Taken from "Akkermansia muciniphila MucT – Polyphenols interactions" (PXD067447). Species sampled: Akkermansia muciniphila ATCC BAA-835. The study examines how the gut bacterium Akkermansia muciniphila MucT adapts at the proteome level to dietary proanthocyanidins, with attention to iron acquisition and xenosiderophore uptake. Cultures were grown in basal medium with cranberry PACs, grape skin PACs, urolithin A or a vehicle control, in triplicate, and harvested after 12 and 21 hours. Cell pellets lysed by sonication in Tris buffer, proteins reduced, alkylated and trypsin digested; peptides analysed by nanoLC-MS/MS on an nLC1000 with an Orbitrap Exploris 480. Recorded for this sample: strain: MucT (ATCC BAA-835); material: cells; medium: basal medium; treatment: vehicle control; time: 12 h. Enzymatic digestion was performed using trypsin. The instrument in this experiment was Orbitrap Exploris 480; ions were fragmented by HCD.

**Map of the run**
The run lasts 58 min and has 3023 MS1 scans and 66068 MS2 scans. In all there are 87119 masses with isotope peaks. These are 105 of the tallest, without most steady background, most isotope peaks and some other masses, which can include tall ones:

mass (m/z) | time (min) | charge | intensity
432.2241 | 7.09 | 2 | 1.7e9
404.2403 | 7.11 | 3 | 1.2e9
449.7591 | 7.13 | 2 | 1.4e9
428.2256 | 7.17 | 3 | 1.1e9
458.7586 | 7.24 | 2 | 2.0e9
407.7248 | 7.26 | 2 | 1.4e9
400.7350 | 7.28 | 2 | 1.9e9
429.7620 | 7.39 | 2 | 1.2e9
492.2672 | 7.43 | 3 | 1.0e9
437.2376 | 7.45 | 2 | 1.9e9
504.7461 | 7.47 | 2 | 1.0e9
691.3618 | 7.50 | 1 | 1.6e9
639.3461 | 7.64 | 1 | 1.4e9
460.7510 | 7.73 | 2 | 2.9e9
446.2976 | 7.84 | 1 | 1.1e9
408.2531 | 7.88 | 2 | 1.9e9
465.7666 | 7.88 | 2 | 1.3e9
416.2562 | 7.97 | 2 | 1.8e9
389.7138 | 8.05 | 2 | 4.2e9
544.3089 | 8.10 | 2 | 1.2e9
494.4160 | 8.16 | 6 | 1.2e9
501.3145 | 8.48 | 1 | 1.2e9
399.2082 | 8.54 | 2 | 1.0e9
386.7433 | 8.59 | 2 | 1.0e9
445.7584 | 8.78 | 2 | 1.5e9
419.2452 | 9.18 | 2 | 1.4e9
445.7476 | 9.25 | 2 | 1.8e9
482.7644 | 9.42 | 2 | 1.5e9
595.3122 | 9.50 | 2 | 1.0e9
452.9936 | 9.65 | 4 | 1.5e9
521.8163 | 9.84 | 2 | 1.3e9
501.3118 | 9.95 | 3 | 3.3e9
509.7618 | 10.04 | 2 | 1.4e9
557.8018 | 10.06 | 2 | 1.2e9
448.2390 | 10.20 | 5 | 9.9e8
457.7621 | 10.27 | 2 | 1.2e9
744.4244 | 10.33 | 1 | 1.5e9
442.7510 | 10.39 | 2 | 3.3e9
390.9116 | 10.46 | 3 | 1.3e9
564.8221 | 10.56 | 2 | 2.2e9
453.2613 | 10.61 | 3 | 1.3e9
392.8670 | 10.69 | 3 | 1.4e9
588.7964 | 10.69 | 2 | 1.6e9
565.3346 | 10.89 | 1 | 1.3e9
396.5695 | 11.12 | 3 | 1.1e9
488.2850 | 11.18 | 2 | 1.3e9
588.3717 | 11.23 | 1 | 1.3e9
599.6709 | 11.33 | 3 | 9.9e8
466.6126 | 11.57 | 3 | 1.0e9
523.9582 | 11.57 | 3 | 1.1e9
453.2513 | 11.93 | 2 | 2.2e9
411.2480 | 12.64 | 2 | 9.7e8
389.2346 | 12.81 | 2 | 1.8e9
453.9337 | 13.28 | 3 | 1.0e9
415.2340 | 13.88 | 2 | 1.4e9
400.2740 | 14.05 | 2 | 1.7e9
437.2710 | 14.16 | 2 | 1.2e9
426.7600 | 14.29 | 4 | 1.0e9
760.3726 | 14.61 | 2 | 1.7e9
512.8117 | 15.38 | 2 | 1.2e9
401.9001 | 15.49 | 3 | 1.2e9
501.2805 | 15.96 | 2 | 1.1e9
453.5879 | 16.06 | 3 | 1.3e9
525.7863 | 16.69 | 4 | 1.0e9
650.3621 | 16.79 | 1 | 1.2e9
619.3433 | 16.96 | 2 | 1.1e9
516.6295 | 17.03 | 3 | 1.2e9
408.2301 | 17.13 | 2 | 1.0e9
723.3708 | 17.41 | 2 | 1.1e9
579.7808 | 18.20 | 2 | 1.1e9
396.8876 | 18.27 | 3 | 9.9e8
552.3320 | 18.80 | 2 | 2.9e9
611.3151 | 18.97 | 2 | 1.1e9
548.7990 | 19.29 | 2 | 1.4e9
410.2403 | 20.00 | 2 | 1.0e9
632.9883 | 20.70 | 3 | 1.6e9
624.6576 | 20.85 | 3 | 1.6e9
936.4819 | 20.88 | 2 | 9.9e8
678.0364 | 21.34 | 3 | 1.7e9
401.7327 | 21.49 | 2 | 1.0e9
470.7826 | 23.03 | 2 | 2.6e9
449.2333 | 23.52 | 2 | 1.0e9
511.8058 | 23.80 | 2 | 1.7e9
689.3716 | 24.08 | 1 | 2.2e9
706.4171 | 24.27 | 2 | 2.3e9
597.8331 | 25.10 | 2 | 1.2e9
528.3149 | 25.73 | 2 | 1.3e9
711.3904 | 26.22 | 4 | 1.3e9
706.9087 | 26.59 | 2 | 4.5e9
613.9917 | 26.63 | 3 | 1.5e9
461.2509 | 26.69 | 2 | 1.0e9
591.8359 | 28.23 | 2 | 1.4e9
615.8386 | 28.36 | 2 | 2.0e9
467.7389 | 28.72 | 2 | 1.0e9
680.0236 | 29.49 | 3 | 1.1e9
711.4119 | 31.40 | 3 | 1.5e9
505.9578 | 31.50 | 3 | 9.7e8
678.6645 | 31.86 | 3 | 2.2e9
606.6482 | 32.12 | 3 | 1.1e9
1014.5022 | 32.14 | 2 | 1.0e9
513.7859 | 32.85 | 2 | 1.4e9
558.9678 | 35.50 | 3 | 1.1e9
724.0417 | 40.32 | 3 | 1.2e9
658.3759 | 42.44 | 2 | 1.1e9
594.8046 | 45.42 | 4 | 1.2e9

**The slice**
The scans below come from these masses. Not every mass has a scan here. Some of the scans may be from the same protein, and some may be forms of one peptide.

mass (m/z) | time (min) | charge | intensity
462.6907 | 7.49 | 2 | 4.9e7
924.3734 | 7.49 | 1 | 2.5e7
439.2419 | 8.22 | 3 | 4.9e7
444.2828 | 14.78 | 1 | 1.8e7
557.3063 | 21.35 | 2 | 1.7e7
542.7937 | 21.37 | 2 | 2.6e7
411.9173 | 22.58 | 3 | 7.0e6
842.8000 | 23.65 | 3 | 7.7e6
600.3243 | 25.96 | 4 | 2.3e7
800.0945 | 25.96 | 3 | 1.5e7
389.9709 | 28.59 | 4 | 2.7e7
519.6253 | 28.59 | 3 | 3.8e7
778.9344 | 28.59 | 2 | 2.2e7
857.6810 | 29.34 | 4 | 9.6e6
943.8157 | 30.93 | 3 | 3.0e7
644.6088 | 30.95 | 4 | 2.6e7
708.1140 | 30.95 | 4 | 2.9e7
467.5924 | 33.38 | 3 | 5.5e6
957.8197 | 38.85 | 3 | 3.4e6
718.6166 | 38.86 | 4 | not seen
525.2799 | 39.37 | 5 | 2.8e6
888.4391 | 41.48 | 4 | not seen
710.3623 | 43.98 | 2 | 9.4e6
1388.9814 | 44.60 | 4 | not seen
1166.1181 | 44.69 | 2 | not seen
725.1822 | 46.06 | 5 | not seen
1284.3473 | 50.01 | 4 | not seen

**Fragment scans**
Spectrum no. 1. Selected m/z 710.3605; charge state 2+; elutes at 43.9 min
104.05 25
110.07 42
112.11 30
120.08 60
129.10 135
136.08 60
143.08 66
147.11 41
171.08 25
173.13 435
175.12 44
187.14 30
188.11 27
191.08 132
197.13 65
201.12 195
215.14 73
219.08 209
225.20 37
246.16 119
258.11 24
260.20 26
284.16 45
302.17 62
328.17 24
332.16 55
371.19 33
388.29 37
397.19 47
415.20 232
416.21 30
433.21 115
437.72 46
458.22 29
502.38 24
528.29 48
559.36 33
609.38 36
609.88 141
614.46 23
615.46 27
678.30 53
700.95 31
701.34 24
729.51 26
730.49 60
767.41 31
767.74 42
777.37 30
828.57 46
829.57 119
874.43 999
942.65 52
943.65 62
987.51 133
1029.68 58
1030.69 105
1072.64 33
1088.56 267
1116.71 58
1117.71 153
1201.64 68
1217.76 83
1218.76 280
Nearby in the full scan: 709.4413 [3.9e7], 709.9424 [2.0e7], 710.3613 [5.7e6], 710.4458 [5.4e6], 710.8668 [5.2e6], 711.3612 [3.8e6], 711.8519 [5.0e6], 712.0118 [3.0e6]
Rank 1: SMITLPVWMDAR (near certain, 99%)
From: Glycosyl hydrolase family 98 putative carbohydrate binding module (Amuc_1438, B2UKY7)
Annotation:
874.43	y7+
1088.56	y9+
415.20	b4-H2O+
219.08	b2+
987.51	y8+
191.08	a2+
246.16	y2+
433.21	b4+
215.14	int(IT)
1201.64	y10+
197.13	int(PV)
332.16	b3+
678.30	y5+
528.29	b5-H2O+
437.72	y7++
175.12	y1+
777.37	y6+
187.14	int(IT-CO)
104.05	imm M

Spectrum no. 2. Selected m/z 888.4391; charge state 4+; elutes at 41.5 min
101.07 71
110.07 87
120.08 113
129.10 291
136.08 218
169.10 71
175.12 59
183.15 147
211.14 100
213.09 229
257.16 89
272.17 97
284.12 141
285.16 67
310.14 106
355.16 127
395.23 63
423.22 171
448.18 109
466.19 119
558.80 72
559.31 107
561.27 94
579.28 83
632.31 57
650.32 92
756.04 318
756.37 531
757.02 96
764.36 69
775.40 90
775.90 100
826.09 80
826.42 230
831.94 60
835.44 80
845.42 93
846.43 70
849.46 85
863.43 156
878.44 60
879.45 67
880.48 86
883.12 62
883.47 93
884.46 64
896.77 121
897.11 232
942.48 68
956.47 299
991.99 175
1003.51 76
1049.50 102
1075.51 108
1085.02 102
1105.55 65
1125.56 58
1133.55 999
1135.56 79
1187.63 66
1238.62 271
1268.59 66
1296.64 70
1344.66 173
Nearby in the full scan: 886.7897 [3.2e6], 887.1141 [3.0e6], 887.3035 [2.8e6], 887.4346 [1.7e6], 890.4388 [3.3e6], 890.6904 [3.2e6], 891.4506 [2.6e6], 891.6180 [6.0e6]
Rank 1: SGSYALAGGVPDPLPADAPGFVKDYYDYYKTPR (near certain, 99%)
From: Peptidase S15 (Amuc_1801, B2UN08)
Annotation:
1133.55	y19++
756.37	y11++
756.04	y19+++
956.47	y15++
1238.62	y21++
826.42	y21+++ 13C
213.09	int(PD)
136.08	imm Y
991.99	y16++
1344.66	y23++
423.22	int(PDPL)
863.43	b10+
183.15	int(PL-CO)
284.12	int(PAD)
355.16	int(PADA)
896.77	y23+++
466.19	b5+
120.08	imm F
448.18	b5-H2O+
1075.51	b12+
310.14	int(PDP)
1049.50	y17++
1085.02	y18++
211.14	int(PL)
272.17	y2+
561.27	b6-H2O+
845.42	b10-H2O+
650.32	b7+
579.28	b6+
826.09	y21+++
835.44	a10+
169.10	int(PA)
1296.64	b26-NH3++
764.36	b9+
942.48	y7+
285.16	int(AGGV)
1268.59	y9+
1105.55	y8+
175.12	y1+
632.31	b7-H2O+

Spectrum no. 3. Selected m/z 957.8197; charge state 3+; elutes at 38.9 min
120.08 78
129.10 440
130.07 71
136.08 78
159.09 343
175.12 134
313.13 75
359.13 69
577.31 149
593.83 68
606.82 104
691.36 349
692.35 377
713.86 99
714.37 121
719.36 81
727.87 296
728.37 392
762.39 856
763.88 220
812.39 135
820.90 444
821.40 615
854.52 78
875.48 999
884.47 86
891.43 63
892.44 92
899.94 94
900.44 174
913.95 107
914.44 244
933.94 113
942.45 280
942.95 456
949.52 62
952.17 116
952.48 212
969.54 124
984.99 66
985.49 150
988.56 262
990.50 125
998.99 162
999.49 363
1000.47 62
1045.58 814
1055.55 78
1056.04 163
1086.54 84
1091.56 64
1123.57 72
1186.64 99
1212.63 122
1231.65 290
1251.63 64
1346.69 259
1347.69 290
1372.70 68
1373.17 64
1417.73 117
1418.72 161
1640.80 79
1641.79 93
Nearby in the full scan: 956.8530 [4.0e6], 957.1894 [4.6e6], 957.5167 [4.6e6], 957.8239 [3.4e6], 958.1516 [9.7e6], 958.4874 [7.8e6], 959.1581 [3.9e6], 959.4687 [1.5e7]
Rank 1: KLEIRVDDAGDGNAADWGIIANGMLTR (near certain, 99%)
From: Glycosyl hydrolase family 98 putative carbohydrate binding module (Amuc_1438, B2UKY7)
Annotation:
875.48	y8+
762.39	y7+
1045.58	y10+
821.40	b16++ 13C
942.95	y19-H2O++
820.90	b16++
728.37	b14++ 13C
692.35	b13++
999.49	b19++ 13C
691.36	y6+
159.09	imm W
727.87	b14++
1231.65	y11+
1347.69	y12+ 13C
942.45	b18++
988.56	y9+
1346.69	y12+
998.99	b19++
577.31	y5+
812.39	b16-NH3++
175.12	y1+
969.54	b8+
1212.63	b11+
1417.73	y13+
933.94	b18-NH3++
913.95	b17++
606.82	b11++
1641.79	b16+ 13C
719.36	b14-NH3++
1640.80	b16+
1055.55	b20++
854.52	b7+
359.13	int(DWG)
1251.63	b12-H2O+
1000.47	y20-H2O++

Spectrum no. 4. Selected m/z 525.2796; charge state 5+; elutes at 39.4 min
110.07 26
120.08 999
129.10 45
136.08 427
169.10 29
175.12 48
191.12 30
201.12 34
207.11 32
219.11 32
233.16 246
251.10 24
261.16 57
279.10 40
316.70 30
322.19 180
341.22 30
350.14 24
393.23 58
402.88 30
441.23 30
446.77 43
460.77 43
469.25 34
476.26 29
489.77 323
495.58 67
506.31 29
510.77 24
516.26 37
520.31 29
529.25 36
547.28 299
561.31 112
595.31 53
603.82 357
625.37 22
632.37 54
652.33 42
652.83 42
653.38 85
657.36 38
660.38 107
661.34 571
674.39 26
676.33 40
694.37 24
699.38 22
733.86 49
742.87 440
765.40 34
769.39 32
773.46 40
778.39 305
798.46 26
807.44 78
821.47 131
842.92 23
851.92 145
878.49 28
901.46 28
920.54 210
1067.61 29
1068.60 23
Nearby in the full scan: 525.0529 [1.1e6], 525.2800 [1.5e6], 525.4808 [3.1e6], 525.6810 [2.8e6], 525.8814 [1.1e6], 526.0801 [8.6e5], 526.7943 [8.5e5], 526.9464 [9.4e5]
Rank 1: FILAHAPAVFAYDLDGRWKEFR (near certain, 99%)
From: Glycosyl hydrolase family 98 putative carbohydrate binding module (Amuc_1438, B2UKY7)
Annotation:
120.08	imm F
661.34	y10++
742.87	y11++
136.08	imm Y
603.82	y9++
489.77	y7++
778.39	y12++
547.28	y8++
233.16	a2+
920.54	b9+
322.19	y2+
851.92	y13++
821.47	b8+
561.31	y4-H2O+
653.38	b6+
495.58	y11+++
393.23	int(LAHA)
261.16	b2+
595.31	y9-NH3++
733.86	y11-H2O++
175.12	y1+
460.77	b9++
652.33	y10-H2O++
652.83	y10-NH3++
279.10	int(YD)
765.40	y5+
769.39	y12-H2O++
219.11	int(FA)
191.12	int(FA-CO)
441.23	y10+++
402.88	y9+++
169.10	int(AP)
1067.61	b10+
110.07	imm H
251.10	int(YD-CO)
350.14	int(AYD)
842.92	y13-H2O++

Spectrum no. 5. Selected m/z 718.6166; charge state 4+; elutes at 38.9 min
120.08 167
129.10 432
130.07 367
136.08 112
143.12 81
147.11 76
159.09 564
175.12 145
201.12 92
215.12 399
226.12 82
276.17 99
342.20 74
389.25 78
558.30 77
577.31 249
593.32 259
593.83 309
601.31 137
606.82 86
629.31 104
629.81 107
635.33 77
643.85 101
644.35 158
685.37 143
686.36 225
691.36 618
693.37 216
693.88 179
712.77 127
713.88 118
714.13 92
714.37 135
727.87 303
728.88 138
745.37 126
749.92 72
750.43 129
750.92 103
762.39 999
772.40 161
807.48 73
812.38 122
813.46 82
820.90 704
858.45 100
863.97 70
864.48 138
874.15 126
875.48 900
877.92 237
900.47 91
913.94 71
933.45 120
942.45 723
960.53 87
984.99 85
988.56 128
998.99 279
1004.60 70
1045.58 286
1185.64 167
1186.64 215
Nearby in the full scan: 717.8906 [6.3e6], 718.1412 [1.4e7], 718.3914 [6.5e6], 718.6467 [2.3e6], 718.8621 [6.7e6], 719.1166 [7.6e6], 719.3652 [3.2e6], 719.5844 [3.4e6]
Same neutral mass as scan 3, at another charge and at about the same time. Shared peaks include that scan's b19++, y1+, y5+, y6+, y7+, y8+, y9+ and y10+.
Rank 1: KLEIRVDDAGDGNAADWGIIANGMLTR (near certain, 99%)
From: Glycosyl hydrolase family 98 putative carbohydrate binding module (Amuc_1438, B2UKY7)
Annotation:
762.39	y7+
875.48	y8+
942.45	b18++
820.90	b16++
691.36	y6+
159.09	imm W
727.87	b14++
1045.58	y10+
998.99	b19++
577.31	y5+
175.12	y1+
988.56	y9+
745.37	y7-NH3+
812.38	b16-NH3++
933.45	b18-H2O++
858.45	y8-NH3+
276.17	y2+
606.82	b11++
389.25	y3+
635.33	b12++
913.94	b17++

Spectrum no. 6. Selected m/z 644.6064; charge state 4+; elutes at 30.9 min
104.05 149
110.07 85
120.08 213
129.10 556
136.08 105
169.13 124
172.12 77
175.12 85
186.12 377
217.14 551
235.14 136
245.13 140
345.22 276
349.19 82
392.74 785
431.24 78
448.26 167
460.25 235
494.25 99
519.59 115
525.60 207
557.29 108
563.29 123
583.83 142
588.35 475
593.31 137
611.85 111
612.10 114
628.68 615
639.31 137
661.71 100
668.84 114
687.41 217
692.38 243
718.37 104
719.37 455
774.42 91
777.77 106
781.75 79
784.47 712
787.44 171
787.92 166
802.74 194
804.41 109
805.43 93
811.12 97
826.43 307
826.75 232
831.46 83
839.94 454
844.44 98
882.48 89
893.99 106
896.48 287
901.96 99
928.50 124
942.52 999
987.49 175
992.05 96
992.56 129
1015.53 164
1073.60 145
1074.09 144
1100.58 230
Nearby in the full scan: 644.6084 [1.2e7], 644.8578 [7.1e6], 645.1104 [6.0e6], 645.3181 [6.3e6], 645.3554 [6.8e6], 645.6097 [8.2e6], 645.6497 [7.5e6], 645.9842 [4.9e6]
Rank 1: MLGKYVPGSFERLEAIPVKDGLR (likely, 75%) / MIGKYVPGSFERLEAIPVKDGLR (long shot, 20%)
From: Glycosyl hydrolase family 98 putative carbohydrate binding module (Amuc_1438, B2UKY7)
Annotation (first sequence):
942.52	y17++
392.74	y7++
784.47	y7+
628.68	y17+++
217.14	a2+
588.35	y5+
839.94	b15++
186.12	int(GK)
896.48	b16++
345.22	y3+
692.38	b6+
460.25	y4+
687.41	y6+
120.08	imm F
448.26	int(GKYV)
104.05	imm M
1073.60	y19++
245.13	b2+
593.31	b5+
612.10	y22++++ 13C
611.85	y22++++
804.41	b14++
777.77	y21+++
893.99	y16++
136.08	imm Y
661.71	y18+++
992.05	y18++
175.12	y1+
349.19	int(GKY)

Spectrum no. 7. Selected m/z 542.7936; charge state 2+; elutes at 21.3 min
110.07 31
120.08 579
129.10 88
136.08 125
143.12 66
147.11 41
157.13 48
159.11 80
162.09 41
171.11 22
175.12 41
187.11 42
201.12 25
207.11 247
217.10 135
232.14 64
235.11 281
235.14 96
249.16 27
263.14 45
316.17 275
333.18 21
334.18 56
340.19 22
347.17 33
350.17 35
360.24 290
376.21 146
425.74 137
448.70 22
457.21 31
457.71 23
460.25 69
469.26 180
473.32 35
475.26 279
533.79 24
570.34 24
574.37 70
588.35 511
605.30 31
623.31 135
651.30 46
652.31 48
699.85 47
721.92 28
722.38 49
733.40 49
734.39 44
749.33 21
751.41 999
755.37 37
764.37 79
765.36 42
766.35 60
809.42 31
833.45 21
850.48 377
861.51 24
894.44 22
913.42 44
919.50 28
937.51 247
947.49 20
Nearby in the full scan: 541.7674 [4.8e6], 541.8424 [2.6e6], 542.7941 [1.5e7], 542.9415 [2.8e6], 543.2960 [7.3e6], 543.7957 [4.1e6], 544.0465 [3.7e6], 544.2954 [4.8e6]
Rank 1: FSVYLDGRK (near certain, 99%)
From: Glycosyl hydrolase family 98 putative carbohydrate binding module (Amuc_1438, B2UKY7)
Annotation:
751.41	y6+
120.08	imm F
588.35	y5+
850.48	y7+
360.24	y3+
235.11	b2+
475.26	y4+
316.17	b3-H2O+
207.11	a2+
937.51	y8+
469.26	y8++
376.21	y6++
425.74	y7++
217.10	b2-H2O+
136.08	imm Y
235.14	int(VY-CO)
129.10	y1-H2O+
159.11	int(SV-CO)
460.25	y8-H2O++
334.18	b3+
733.40	y6-H2O+
263.14	int(VY)
734.39	y6-NH3+
187.11	int(SV)
147.11	y1+
350.17	int(SVY)
919.50	y8-H2O+
570.34	y5-H2O+
533.79	p-H2O++
833.45	y7-NH3+

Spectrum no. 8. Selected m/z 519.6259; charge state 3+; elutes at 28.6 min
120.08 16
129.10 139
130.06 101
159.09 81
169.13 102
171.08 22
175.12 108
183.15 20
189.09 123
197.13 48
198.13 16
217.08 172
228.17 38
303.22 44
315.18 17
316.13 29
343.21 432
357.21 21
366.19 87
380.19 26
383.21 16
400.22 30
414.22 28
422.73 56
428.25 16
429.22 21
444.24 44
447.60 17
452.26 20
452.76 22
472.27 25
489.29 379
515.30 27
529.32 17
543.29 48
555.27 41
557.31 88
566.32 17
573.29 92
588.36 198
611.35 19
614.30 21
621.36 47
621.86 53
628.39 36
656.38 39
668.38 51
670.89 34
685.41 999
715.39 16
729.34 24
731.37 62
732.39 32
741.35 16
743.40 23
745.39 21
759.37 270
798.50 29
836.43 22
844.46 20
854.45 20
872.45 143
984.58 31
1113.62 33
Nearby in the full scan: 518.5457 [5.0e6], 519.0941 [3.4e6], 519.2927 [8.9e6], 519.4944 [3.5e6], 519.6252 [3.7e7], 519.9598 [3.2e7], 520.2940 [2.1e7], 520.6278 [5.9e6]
Rank 1: SEVKEWLPVWKR (near certain, 99%)
From: Glycosyl hydrolase family 98 putative carbohydrate binding module (Amuc_1438, B2UKY7)
Annotation:
685.41	y5+
343.21	y5++
489.29	y3+
759.37	b6+
588.36	y4+
217.08	b2+
872.45	b7+
189.09	a2+
175.12	y1+
169.13	int(PV-CO)
573.29	b5+
557.31	y8++
159.09	imm W
731.37	a6+
621.86	y9++ 13C
668.38	y5-NH3+
197.13	int(PV)
543.29	int(VKEW)
621.36	y9++
303.22	y2+
444.24	b4+
555.27	b5-H2O+
228.17	int(VK)
670.89	y10++
1113.62	y8+
984.58	y7+
798.50	y6+
380.19	b6++
472.27	y3-NH3+
357.21	int(EVK)
429.22	int(EWL)
844.46	a7+
854.45	b7-H2O+
447.60	y10+++
315.18	int(WK)
383.21	int(PVW)
741.35	b6-H2O+
198.13	int(PV) 13C

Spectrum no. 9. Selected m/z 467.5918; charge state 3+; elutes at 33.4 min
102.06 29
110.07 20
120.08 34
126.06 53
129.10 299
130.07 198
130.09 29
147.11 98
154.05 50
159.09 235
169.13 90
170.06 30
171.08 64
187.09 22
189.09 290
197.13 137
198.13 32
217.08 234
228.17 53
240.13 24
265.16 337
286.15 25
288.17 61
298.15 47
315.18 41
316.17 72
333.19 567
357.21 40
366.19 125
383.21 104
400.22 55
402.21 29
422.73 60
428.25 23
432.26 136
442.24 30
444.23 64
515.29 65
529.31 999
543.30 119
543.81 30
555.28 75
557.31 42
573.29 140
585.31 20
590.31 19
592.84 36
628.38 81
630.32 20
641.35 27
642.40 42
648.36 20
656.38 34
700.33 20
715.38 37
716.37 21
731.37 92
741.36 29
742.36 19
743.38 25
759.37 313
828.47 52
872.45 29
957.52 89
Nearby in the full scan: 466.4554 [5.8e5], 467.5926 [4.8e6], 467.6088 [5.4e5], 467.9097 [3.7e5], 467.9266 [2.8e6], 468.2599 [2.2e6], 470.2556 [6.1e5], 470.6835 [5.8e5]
Compared with scan 8, the neutral mass is about 156.10 Da lighter. Recurring here: scan 8's b2+, b5+, b6+ and b7+. Moved by the same mass, divided by the ion's charge: that scan's y2+ to 147.11 (y1+ here), y3+ to 333.19 (y2+ here), y4+ to 432.26 (y3+ here), y5+ to 529.31 (y4+ here), y5++ to 265.16 (y4++ here).
Rank 1: SEVKEWLPVWK (near certain, 99%)
From: Glycosyl hydrolase family 98 putative carbohydrate binding module (Amuc_1438, B2UKY7)
Annotation:
529.31	y4+
333.19	y2+
265.16	y4++
759.37	b6+
129.10	y1-H2O+
189.09	a2+
159.09	imm W
217.08	b2+
573.29	b5+
197.13	int(PV)
432.26	y3+
383.21	int(PVW)
147.11	y1+
731.37	a6+
169.13	int(PV-CO)
957.52	y7+
555.28	b5-H2O+
316.17	y2-NH3+
228.17	int(VK)
828.47	y6+
557.31	int(KEWL)
642.40	y5+
315.18	y2-H2O+
357.21	int(EVK)
592.84	y9++
741.36	b6-H2O+
130.09	y1-NH3+
872.45	b7+
102.06	imm E
286.15	int(VW)
648.36	y10-H2O++

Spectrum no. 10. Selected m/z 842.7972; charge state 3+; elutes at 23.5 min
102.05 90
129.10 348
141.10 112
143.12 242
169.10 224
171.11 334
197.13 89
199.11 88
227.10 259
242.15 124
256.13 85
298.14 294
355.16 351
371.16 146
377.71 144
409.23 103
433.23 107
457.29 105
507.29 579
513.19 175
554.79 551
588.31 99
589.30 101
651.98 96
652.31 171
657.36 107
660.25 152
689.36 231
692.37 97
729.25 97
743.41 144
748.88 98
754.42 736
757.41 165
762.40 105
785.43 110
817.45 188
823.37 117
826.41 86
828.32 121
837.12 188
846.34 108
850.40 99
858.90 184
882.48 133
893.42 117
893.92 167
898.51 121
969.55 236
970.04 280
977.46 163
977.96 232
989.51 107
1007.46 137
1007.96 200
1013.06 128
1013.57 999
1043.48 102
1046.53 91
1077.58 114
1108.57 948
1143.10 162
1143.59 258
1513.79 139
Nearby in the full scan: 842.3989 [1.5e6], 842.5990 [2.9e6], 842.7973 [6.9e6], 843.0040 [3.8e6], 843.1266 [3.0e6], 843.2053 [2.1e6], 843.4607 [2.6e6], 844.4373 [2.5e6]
Rank 1: KLMESPVLKDGDSIPVKTAVEGGR (very likely, 90%)
From: Glycosyl hydrolase family 98 putative carbohydrate binding module (Amuc_1438, B2UKY7)
Annotation:
1013.57	y10+
507.29	y10++
970.04	b18++
969.55	y19++
689.36	y7+
817.45	y8+
837.12	p-NH3+++
757.41	b14++
1143.10	y22++
1513.79	b14+
1013.06	y20++
898.51	b8+
1077.58	y21++
785.43	b7+
762.40	y22+++
409.23	y8++
589.30	b5+
588.31	y6+
748.88	b14-NH3++
102.05	imm E

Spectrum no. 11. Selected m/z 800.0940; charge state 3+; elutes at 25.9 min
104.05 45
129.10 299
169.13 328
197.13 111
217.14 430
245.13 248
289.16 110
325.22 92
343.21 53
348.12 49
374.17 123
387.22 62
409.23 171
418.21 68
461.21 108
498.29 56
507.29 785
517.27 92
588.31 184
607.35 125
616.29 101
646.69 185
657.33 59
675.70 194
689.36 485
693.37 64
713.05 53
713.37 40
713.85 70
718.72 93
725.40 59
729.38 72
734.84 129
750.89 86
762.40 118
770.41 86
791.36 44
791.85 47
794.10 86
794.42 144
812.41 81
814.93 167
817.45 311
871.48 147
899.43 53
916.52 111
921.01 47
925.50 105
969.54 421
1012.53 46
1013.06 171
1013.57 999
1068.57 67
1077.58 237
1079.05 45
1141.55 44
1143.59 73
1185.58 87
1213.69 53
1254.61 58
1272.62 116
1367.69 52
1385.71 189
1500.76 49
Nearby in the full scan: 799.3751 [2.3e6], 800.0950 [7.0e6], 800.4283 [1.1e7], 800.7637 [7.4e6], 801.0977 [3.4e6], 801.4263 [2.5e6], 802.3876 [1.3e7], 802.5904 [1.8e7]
Against scan 10, the neutral mass is about 128.11 Da lighter. Shared peaks include scan 10's y8+, y8++, y10+, y10++, y19++, y20++, y21++ and y22+++. Shifted by that mass: that scan's b5+ to 461.21 (b4+ here), b7+ to 657.33 (b6+ here), b8+ to 770.41 (b7+ here).
Rank 1: LMESPVLKDGDSIPVKTAVEGGR (near certain, 99%)
From: Glycosyl hydrolase family 98 putative carbohydrate binding module (Amuc_1438, B2UKY7)
Annotation:
1013.57	y10+
507.29	y10++
689.36	y7+
217.14	a2+
969.54	y19++
169.13	int(PV-CO)
817.45	y8+
245.13	b2+
1077.58	y21++
675.70	y20+++
588.31	y6+
1013.06	y20++
409.23	y8++
814.93	y16++
871.48	y17++
794.42	p-NH3+++
607.35	y12++
374.17	b3+
762.40	y22+++
1272.62	b12+
197.13	int(PV)
916.52	y9+
289.16	y3+
461.21	b4+
718.72	y21+++
325.22	int(PVK)
517.27	y5+
1185.58	b11+
750.89	y15++
770.41	b7+
418.21	y4+
1068.57	y21-H2O++
693.37	y14++
657.33	b6+
1254.61	b12-H2O+
498.29	y10-H2O++
1213.69	y12+
1367.69	b13-H2O+
348.12	int(MES)
1500.76	y15+
921.01	y18++
104.05	imm M

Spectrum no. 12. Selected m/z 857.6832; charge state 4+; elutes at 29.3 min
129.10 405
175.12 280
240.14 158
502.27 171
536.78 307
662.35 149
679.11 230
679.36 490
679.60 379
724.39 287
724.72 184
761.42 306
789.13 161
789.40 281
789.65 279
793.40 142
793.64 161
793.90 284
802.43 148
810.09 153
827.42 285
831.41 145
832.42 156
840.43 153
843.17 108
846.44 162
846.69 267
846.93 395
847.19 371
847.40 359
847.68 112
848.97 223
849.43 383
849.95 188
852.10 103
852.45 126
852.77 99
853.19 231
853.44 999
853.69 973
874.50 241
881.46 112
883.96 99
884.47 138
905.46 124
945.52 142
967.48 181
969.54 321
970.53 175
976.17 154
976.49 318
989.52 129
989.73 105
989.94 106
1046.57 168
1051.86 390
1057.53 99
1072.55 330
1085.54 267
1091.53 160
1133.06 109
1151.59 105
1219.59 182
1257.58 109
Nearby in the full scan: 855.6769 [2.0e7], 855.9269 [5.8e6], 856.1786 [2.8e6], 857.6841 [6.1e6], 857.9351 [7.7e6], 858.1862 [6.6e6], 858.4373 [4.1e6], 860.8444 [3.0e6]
Rank 1: ASVPASSDREGAEFTRLPVSWTVNPRDAANAR (very likely, 90%)
From: Glycosyl hydrolase family 98 putative carbohydrate binding module (Amuc_1438, B2UKY7)
Annotation:
853.44	b24+++
724.39	y19+++
827.42	y15++
175.12	y1+
853.19	p-H2O++++
967.48	y9-NH3+
502.27	y5+
240.14	b3-H2O+
976.17	b27+++
810.09	y22+++
831.41	b16++
793.40	y29++++
852.45	y8-H2O+
1257.58	b13+
883.96	y16++
1057.53	y29+++
Probable co-eluting peptide: ASIIEARVEPGTGSSATAIVESGTIR/3 at m/z 858.13, with y6+ 662.35, y7+ 761.42, y8+ 874.50, b9+ 969.54

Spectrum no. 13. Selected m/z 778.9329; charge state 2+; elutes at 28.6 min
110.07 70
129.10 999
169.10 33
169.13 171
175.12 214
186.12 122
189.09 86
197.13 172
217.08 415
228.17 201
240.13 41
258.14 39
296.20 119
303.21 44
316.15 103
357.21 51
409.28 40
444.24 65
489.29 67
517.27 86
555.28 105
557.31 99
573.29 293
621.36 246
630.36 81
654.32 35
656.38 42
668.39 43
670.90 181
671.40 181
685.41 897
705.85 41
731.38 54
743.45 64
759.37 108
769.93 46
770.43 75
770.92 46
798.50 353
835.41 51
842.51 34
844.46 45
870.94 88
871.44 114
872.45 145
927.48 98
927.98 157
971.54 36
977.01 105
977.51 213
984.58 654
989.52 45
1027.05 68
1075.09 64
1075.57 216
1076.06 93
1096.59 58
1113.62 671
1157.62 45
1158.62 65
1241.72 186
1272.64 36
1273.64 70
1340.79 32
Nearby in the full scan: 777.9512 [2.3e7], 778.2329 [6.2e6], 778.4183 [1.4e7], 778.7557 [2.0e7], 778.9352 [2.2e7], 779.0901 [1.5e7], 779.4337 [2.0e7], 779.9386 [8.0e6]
Same neutral mass as scan 8, in a different charge state and at about the same time. Recurring here: scan 8's y3+, y5+, y6+, y7+, y8+, y8++, y9++ and y10++.
Rank 1: SEVKEWLPVWKR (near certain, 99%)
From: Glycosyl hydrolase family 98 putative carbohydrate binding module (Amuc_1438, B2UKY7)
Annotation:
685.41	y5+
1113.62	y8+
984.58	y7+
217.08	b2+
798.50	y6+
573.29	b5+
621.36	y9++
175.12	y1+
228.17	int(VK)
1241.72	y9+
670.90	y10++
671.40	y10++ 13C
197.13	int(PV)
169.13	int(PV-CO)
872.45	b7+
759.37	b6+
555.28	b5-H2O+
316.15	b3+
557.31	y8++
189.09	a2+
770.43	p-H2O++ 13C
489.29	y3+
444.24	b4+
1096.59	y8-NH3+
731.38	a6+
357.21	int(EVK)
769.93	p-H2O++
844.46	a7+
303.21	y2+
668.39	y5-NH3+
240.13	int(KE-H2O)
258.14	int(KE)
1340.79	y10+
Probable co-eluting peptide: GKPVVLAASTHDGEEVLIAEAAR/3 at m/z 778.42, with b2+ 186.12, y5+ 517.27, y6+ 630.36, y7+ 743.45, y8+ 842.51, y11+ 1157.62, y12+ 1272.64

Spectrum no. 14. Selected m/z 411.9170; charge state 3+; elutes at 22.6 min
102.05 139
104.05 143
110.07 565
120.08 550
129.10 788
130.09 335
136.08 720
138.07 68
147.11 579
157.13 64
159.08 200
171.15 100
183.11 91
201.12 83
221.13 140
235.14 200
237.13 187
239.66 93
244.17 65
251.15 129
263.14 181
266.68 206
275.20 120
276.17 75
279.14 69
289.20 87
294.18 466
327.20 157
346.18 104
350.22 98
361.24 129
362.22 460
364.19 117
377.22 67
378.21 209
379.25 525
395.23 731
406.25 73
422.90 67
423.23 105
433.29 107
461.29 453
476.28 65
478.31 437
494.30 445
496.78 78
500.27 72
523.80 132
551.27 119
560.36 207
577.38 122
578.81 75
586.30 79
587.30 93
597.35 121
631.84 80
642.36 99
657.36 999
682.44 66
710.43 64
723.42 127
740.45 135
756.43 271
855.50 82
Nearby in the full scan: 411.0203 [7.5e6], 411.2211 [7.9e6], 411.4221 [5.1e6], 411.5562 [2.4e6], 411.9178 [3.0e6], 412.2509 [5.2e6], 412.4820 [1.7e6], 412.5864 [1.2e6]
Rank 1: KLHVVYVTFK (near certain, 99%)
From: Glycosyl hydrolase family 98 putative carbohydrate binding module (Amuc_1438, B2UKY7)
Annotation:
657.36	y5+
129.10	y1-H2O+
395.23	y3+
136.08	imm Y
147.11	y1+
110.07	imm H
120.08	imm F
379.25	b3+
294.18	y2+
362.22	b3-NH3+
461.29	b4-NH3+
494.30	y4+
478.31	b4+
130.09	y1-NH3+
756.43	y6+
560.36	b5-NH3+
235.14	int(VY-CO)
237.13	int(HV)
263.14	int(VY)
740.45	b6+
251.15	int(LH)
361.24	b3-H2O+
723.42	b6-NH3+
577.38	b5+
364.19	int(YVT)
346.18	int(YVT-H2O)
350.22	int(LHV)
239.66	b4++
183.11	int(VT-H2O)
289.20	b5++
201.12	int(VT)
855.50	y7+
496.78	y8++
276.17	y2-H2O+
377.22	y3-H2O+
476.28	y4-H2O+

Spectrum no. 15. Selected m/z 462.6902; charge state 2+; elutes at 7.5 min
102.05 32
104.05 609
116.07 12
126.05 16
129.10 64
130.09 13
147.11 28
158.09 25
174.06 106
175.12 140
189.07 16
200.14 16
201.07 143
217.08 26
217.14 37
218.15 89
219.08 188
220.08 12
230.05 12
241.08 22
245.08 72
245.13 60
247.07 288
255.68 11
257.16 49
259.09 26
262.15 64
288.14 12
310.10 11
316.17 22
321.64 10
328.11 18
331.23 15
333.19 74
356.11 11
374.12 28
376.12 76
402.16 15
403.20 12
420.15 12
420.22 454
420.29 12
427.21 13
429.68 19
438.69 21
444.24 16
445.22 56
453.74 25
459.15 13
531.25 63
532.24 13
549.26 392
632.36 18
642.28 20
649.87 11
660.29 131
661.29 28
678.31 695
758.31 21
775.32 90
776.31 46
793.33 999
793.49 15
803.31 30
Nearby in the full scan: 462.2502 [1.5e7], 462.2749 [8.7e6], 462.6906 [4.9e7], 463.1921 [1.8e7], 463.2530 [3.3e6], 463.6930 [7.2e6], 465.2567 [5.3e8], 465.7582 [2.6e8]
Rank 1: MDEESASR (near certain, 99%)
From: Glycosyl hydrolase family 98 putative carbohydrate binding module (Amuc_1438, B2UKY7)
Annotation:
793.33	y7+
678.31	y6+
104.05	imm M
420.22	y4+
549.26	y5+
247.07	b2+
219.08	a2+
175.12	y1+
660.29	y6-H2O+
775.32	y7-H2O+
376.12	b3+
333.19	y3+
245.08	int(DE)
262.15	y2+
531.25	y5-H2O+
245.13	y2-NH3+
776.31	y7-NH3+
102.05	imm E
374.12	int(DEE)
259.09	int(EE)
217.08	int(ES)
158.09	y1-NH3+
241.08	int(EE-H2O)
403.20	y4-NH3+
356.11	int(DEE-H2O)

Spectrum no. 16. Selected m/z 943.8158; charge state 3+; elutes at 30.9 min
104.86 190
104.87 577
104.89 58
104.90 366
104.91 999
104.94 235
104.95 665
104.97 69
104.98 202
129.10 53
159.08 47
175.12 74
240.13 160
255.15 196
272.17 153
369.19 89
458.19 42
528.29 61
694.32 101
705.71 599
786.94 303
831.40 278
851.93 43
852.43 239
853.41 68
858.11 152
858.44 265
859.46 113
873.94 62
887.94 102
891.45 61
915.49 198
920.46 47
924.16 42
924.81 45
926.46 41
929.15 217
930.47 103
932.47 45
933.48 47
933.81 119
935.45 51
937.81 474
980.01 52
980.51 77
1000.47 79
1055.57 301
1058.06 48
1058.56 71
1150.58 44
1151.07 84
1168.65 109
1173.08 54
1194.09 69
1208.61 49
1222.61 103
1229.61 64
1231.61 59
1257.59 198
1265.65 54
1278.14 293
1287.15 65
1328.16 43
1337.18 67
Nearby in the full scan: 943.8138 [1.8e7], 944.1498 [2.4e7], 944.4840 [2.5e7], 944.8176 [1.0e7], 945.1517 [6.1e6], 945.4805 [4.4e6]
Relative to scan 12, this peptide measures about 598.28 Da lighter. The peaks in common include that scan's b16++ and y1+. Moved by the same mass, divided by the ion's charge: that scan's y15++ to 528.29 (y9++ here).
Rank 1: ASVPASSDREGAEFTRLPVSWTVNPR (very likely, 90%)
From: Glycosyl hydrolase family 98 putative carbohydrate binding module (Amuc_1438, B2UKY7)
Annotation:
937.81	p-H2O+++
786.94	y13++
1055.57	y9+
1278.14	y23-NH3++
831.40	b16++
915.49	y16++
255.15	y2-NH3+
240.13	b3-H2O+
272.17	y2+
1168.65	y10+
1222.61	b23++
887.94	b17++
694.32	b14-NH3++
369.19	y3-NH3+
1000.47	b10+
980.51	y17++ 13C
175.12	y1+
1058.56	y18++ 13C
1194.09	y21-NH3++
853.41	b9-H2O+
1229.61	y22-NH3++
528.29	y9++
1173.08	b22++
980.01	y17++
1058.06	y18++
159.08	b2+
1150.58	y20-NH3++
1328.16	b25++
458.19	int(PASSD)

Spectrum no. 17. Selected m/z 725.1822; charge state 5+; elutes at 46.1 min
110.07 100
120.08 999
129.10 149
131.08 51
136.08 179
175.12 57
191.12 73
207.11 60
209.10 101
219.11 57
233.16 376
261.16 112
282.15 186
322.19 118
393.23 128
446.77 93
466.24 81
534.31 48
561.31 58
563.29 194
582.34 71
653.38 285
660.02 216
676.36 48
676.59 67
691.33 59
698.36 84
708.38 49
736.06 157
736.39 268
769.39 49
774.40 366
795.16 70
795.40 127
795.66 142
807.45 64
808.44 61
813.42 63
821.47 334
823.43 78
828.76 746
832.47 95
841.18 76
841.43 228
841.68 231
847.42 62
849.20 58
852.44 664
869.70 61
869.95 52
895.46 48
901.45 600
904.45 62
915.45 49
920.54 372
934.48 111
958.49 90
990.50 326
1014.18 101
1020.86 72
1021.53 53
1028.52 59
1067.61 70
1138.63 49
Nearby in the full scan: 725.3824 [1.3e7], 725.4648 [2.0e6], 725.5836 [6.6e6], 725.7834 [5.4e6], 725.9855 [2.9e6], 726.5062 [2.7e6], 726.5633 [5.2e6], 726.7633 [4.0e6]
Against scan 4, this peptide measures about 999.51 Da heavier. Shared peaks include scan 4's b2+, b6+, b8+, b9+, b10+ and y1+. Moved by the same mass, divided by the ion's charge: that scan's y9+++ to 736.06 (y19+++ here), y10+++ to 774.40 (y20+++ here), y11+++ to 828.76 (y21+++ here).
Rank 1: FILAHAPAVFAYDLDGRWKEFRADVGLPFGSR (near certain, 99%)
From: Glycosyl hydrolase family 98 putative carbohydrate binding module (Amuc_1438, B2UKY7)
Annotation:
120.08	imm F
828.76	y21+++
852.44	y22+++
901.45	y23+++
233.16	a2+
920.54	b9+
774.40	y20+++
821.47	b8+
990.50	y26+++
653.38	b6+
736.39	y19+++ 13C
660.02	y17+++
563.29	y5+
282.15	y5++
136.08	imm Y
736.06	y19+++
393.23	int(LAHA)
322.19	int(LAH)
261.16	b2+
934.48	y24+++
1014.18	y27+++
209.10	int(AH)
110.07	imm H
832.47	y8+
698.36	y18+++
466.24	y4+
191.12	int(FA-CO)
582.34	b5+
1067.61	b10+
561.31	int(KEFR)
175.12	y1+
219.11	int(FA)
1138.63	b11+
534.31	b10++

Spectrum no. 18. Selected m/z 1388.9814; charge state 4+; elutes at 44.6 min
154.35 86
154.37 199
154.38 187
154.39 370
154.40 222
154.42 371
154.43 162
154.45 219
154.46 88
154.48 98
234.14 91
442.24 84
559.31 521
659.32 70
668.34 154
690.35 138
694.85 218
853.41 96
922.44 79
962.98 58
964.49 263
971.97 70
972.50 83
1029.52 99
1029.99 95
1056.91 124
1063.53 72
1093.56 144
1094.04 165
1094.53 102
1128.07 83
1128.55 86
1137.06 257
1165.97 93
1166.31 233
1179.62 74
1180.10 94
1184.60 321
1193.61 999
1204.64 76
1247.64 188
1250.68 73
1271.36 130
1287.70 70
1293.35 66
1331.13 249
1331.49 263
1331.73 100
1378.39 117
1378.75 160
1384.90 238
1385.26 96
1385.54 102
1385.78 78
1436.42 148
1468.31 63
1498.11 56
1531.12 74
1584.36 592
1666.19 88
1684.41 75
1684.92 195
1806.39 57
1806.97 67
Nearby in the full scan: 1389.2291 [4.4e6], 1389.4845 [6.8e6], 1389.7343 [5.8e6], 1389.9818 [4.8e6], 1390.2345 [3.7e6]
Rank 1: unknown

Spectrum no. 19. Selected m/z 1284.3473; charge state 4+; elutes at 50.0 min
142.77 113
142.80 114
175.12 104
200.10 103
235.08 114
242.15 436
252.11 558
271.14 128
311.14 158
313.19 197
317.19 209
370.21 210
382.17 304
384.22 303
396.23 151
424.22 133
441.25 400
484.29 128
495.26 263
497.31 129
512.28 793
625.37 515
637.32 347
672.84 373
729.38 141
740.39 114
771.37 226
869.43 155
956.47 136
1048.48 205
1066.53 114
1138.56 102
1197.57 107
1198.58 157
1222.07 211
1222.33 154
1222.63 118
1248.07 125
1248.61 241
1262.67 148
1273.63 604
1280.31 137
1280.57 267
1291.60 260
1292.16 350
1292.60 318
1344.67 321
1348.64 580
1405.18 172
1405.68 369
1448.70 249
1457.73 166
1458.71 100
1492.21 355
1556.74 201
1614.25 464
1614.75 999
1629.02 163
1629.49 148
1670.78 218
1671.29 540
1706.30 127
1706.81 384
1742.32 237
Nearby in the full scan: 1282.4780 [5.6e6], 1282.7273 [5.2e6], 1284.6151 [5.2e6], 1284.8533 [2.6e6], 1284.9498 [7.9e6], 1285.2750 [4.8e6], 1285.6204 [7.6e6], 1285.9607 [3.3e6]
Rank 1: none found
Several fragments fit a peptide of similar m/z: GALQAAIDESSINSTFDELSDMVIAPKGGYPNQDAAR/3 at m/z 1284.62, with y1+ 175.12, b3+ 242.15, y3+ 317.19, b4+ 370.21, b5+ 441.25, b6+ 512.28, b7+ 625.37, b8+ 740.39, y7+ 771.37, b9+ 869.43, b10+ 956.47, y10+ 1048.48, y12+ 1273.63, y13+ 1344.67, b15+ 1458.71

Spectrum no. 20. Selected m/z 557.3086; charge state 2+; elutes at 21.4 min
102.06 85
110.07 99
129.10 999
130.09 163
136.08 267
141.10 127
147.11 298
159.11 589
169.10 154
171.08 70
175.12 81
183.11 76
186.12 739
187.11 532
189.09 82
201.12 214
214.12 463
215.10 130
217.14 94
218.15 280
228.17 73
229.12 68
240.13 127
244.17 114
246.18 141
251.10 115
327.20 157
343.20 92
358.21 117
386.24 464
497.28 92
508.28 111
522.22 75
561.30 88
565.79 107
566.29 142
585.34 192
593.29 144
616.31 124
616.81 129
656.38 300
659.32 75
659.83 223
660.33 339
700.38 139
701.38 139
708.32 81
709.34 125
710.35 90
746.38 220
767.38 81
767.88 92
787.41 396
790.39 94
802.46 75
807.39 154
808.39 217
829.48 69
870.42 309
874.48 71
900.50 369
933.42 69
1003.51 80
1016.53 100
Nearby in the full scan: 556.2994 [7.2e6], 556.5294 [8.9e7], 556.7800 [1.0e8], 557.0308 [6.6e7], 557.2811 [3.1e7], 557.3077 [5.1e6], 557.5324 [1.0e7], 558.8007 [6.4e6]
Rank 1: NVIMAGGINPK (near certain, 99%)
From: DUF1009 domain-containing protein (Amuc_0884, B2UQI2)
Annotation:
129.10	y1-H2O+
186.12	a2+
214.12	b2+
787.41	y8+
900.50	y9+
656.38	y7+
147.11	y1+
585.34	y6+
130.09	y1-NH3+
327.20	b3+
358.21	y3+
244.17	y2+
Probable co-eluting peptide: VKDYSVDVSTDGEKWQPAAK/4 at m/z 556.53, with y2+ 218.15, b2+ 228.17, b3+ 343.20, y4+ 386.24, b5+ 593.29, y6+ 700.38, b7+ 807.39

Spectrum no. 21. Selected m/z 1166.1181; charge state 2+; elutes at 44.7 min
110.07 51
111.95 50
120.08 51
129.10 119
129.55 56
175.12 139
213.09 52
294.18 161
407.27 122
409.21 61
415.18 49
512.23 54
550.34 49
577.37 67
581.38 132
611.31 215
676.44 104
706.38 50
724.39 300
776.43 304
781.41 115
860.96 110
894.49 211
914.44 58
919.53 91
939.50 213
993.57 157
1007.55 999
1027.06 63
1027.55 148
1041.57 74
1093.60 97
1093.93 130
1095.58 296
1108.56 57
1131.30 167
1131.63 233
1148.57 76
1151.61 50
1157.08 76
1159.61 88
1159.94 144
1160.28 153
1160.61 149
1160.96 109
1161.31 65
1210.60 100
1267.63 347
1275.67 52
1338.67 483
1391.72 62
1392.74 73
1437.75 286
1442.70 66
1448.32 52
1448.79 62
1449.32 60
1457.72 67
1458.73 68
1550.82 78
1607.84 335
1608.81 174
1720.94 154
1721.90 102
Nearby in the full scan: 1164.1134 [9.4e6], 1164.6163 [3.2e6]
Rank 1: TTDPPVLGLVAGDGVYPEYIVR (near certain, 99%)
From: DUF1009 domain-containing protein (Amuc_0884, B2UQI2)
Annotation:
1007.55	y19++
1338.67	y12+
1267.63	y11+
1607.84	y15+
776.43	y6+
724.39	b7+
1095.58	y9+
1437.75	y13+
611.31	b6+
939.50	y7+
894.49	b9+
294.18	int(PPV)
993.57	b10+
1720.94	y16+
175.12	y1+
407.27	int(PPVL)
781.41	b8+
860.96	y16++
1210.60	y10+
1550.82	y14+
1392.74	b15+
577.37	int(PPVLGL)
409.21	int(DPPV)
512.23	b5+
213.09	int(DP)
1275.67	b14-H2O+
706.38	b7-H2O+
415.18	b4+
550.34	y4+

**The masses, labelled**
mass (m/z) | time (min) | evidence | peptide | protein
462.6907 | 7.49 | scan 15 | MDEESASR | Glycosyl hydrolase family 98 putative carbohydrate binding module (B2UKY7)
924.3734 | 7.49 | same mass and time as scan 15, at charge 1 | MDEESASR | Glycosyl hydrolase family 98 putative carbohydrate binding module (B2UKY7)
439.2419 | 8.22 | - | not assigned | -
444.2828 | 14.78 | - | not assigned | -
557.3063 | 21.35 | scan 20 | NVIMAGGINPK | DUF1009 domain-containing protein (B2UQI2)
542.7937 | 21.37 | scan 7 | FSVYLDGRK | Glycosyl hydrolase family 98 putative carbohydrate binding module (B2UKY7)
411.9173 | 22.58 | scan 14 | KLHVVYVTFK | Glycosyl hydrolase family 98 putative carbohydrate binding module (B2UKY7)
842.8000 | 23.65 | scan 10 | KLMESPVLKDGDSIPVKTAVEGGR | Glycosyl hydrolase family 98 putative carbohydrate binding module (B2UKY7)
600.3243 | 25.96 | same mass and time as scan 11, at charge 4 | LMESPVLKDGDSIPVKTAVEGGR | Glycosyl hydrolase family 98 putative carbohydrate binding module (B2UKY7)
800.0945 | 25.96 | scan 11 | LMESPVLKDGDSIPVKTAVEGGR | Glycosyl hydrolase family 98 putative carbohydrate binding module (B2UKY7)
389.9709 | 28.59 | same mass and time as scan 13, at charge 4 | SEVKEWLPVWKR | Glycosyl hydrolase family 98 putative carbohydrate binding module (B2UKY7)
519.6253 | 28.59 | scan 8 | SEVKEWLPVWKR | Glycosyl hydrolase family 98 putative carbohydrate binding module (B2UKY7)
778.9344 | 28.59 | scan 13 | SEVKEWLPVWKR | Glycosyl hydrolase family 98 putative carbohydrate binding module (B2UKY7)
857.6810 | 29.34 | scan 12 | ASVPASSDREGAEFTRLPVSWTVNPRDAANAR | Glycosyl hydrolase family 98 putative carbohydrate binding module (B2UKY7)
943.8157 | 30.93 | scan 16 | ASVPASSDREGAEFTRLPVSWTVNPR | Glycosyl hydrolase family 98 putative carbohydrate binding module (B2UKY7)
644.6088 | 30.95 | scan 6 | MLGKYVPGSFERLEAIPVKDGLR (I or L uncertain) | Glycosyl hydrolase family 98 putative carbohydrate binding module (B2UKY7)
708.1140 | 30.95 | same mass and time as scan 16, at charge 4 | ASVPASSDREGAEFTRLPVSWTVNPR | Glycosyl hydrolase family 98 putative carbohydrate binding module (B2UKY7)
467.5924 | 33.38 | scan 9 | SEVKEWLPVWK | Glycosyl hydrolase family 98 putative carbohydrate binding module (B2UKY7)
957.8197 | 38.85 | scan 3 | KLEIRVDDAGDGNAADWGIIANGMLTR | Glycosyl hydrolase family 98 putative carbohydrate binding module (B2UKY7)
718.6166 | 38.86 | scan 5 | KLEIRVDDAGDGNAADWGIIANGMLTR | Glycosyl hydrolase family 98 putative carbohydrate binding module (B2UKY7)
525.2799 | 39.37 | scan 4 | FILAHAPAVFAYDLDGRWKEFR | Glycosyl hydrolase family 98 putative carbohydrate binding module (B2UKY7)
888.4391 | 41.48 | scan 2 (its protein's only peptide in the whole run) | SGSYALAGGVPDPLPADAPGFVKDYYDYYKTPR | Peptidase S15 (B2UN08) (rests on one peptide)
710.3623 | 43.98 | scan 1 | SMITLPVWMDAR | Glycosyl hydrolase family 98 putative carbohydrate binding module (B2UKY7)
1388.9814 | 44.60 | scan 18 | not assigned | -
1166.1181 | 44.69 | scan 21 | TTDPPVLGLVAGDGVYPEYIVR | DUF1009 domain-containing protein (B2UQI2)
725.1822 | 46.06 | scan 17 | FILAHAPAVFAYDLDGRWKEFRADVGLPFGSR | Glycosyl hydrolase family 98 putative carbohydrate binding module (B2UKY7)
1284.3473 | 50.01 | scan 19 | not assigned | -

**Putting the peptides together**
- Scans 1, 3, 4, 5, 6, 7, 8, 9, 10, 11, 12, 13, 14, 15, 16 and 17: 14 peptides of Glycosyl hydrolase family 98 putative carbohydrate binding module (Amuc_1438, B2UKY7). These scans cover residues 27-66, 85-94, 324-346, 415-426, 469-480, 545-576 and 581-639 of its 639 residues.
- Scans 20 and 21: 2 peptides of DUF1009 domain-containing protein (Amuc_0884, B2UQI2). These scans cover residues 2-23 and 76-86 of its 287 residues.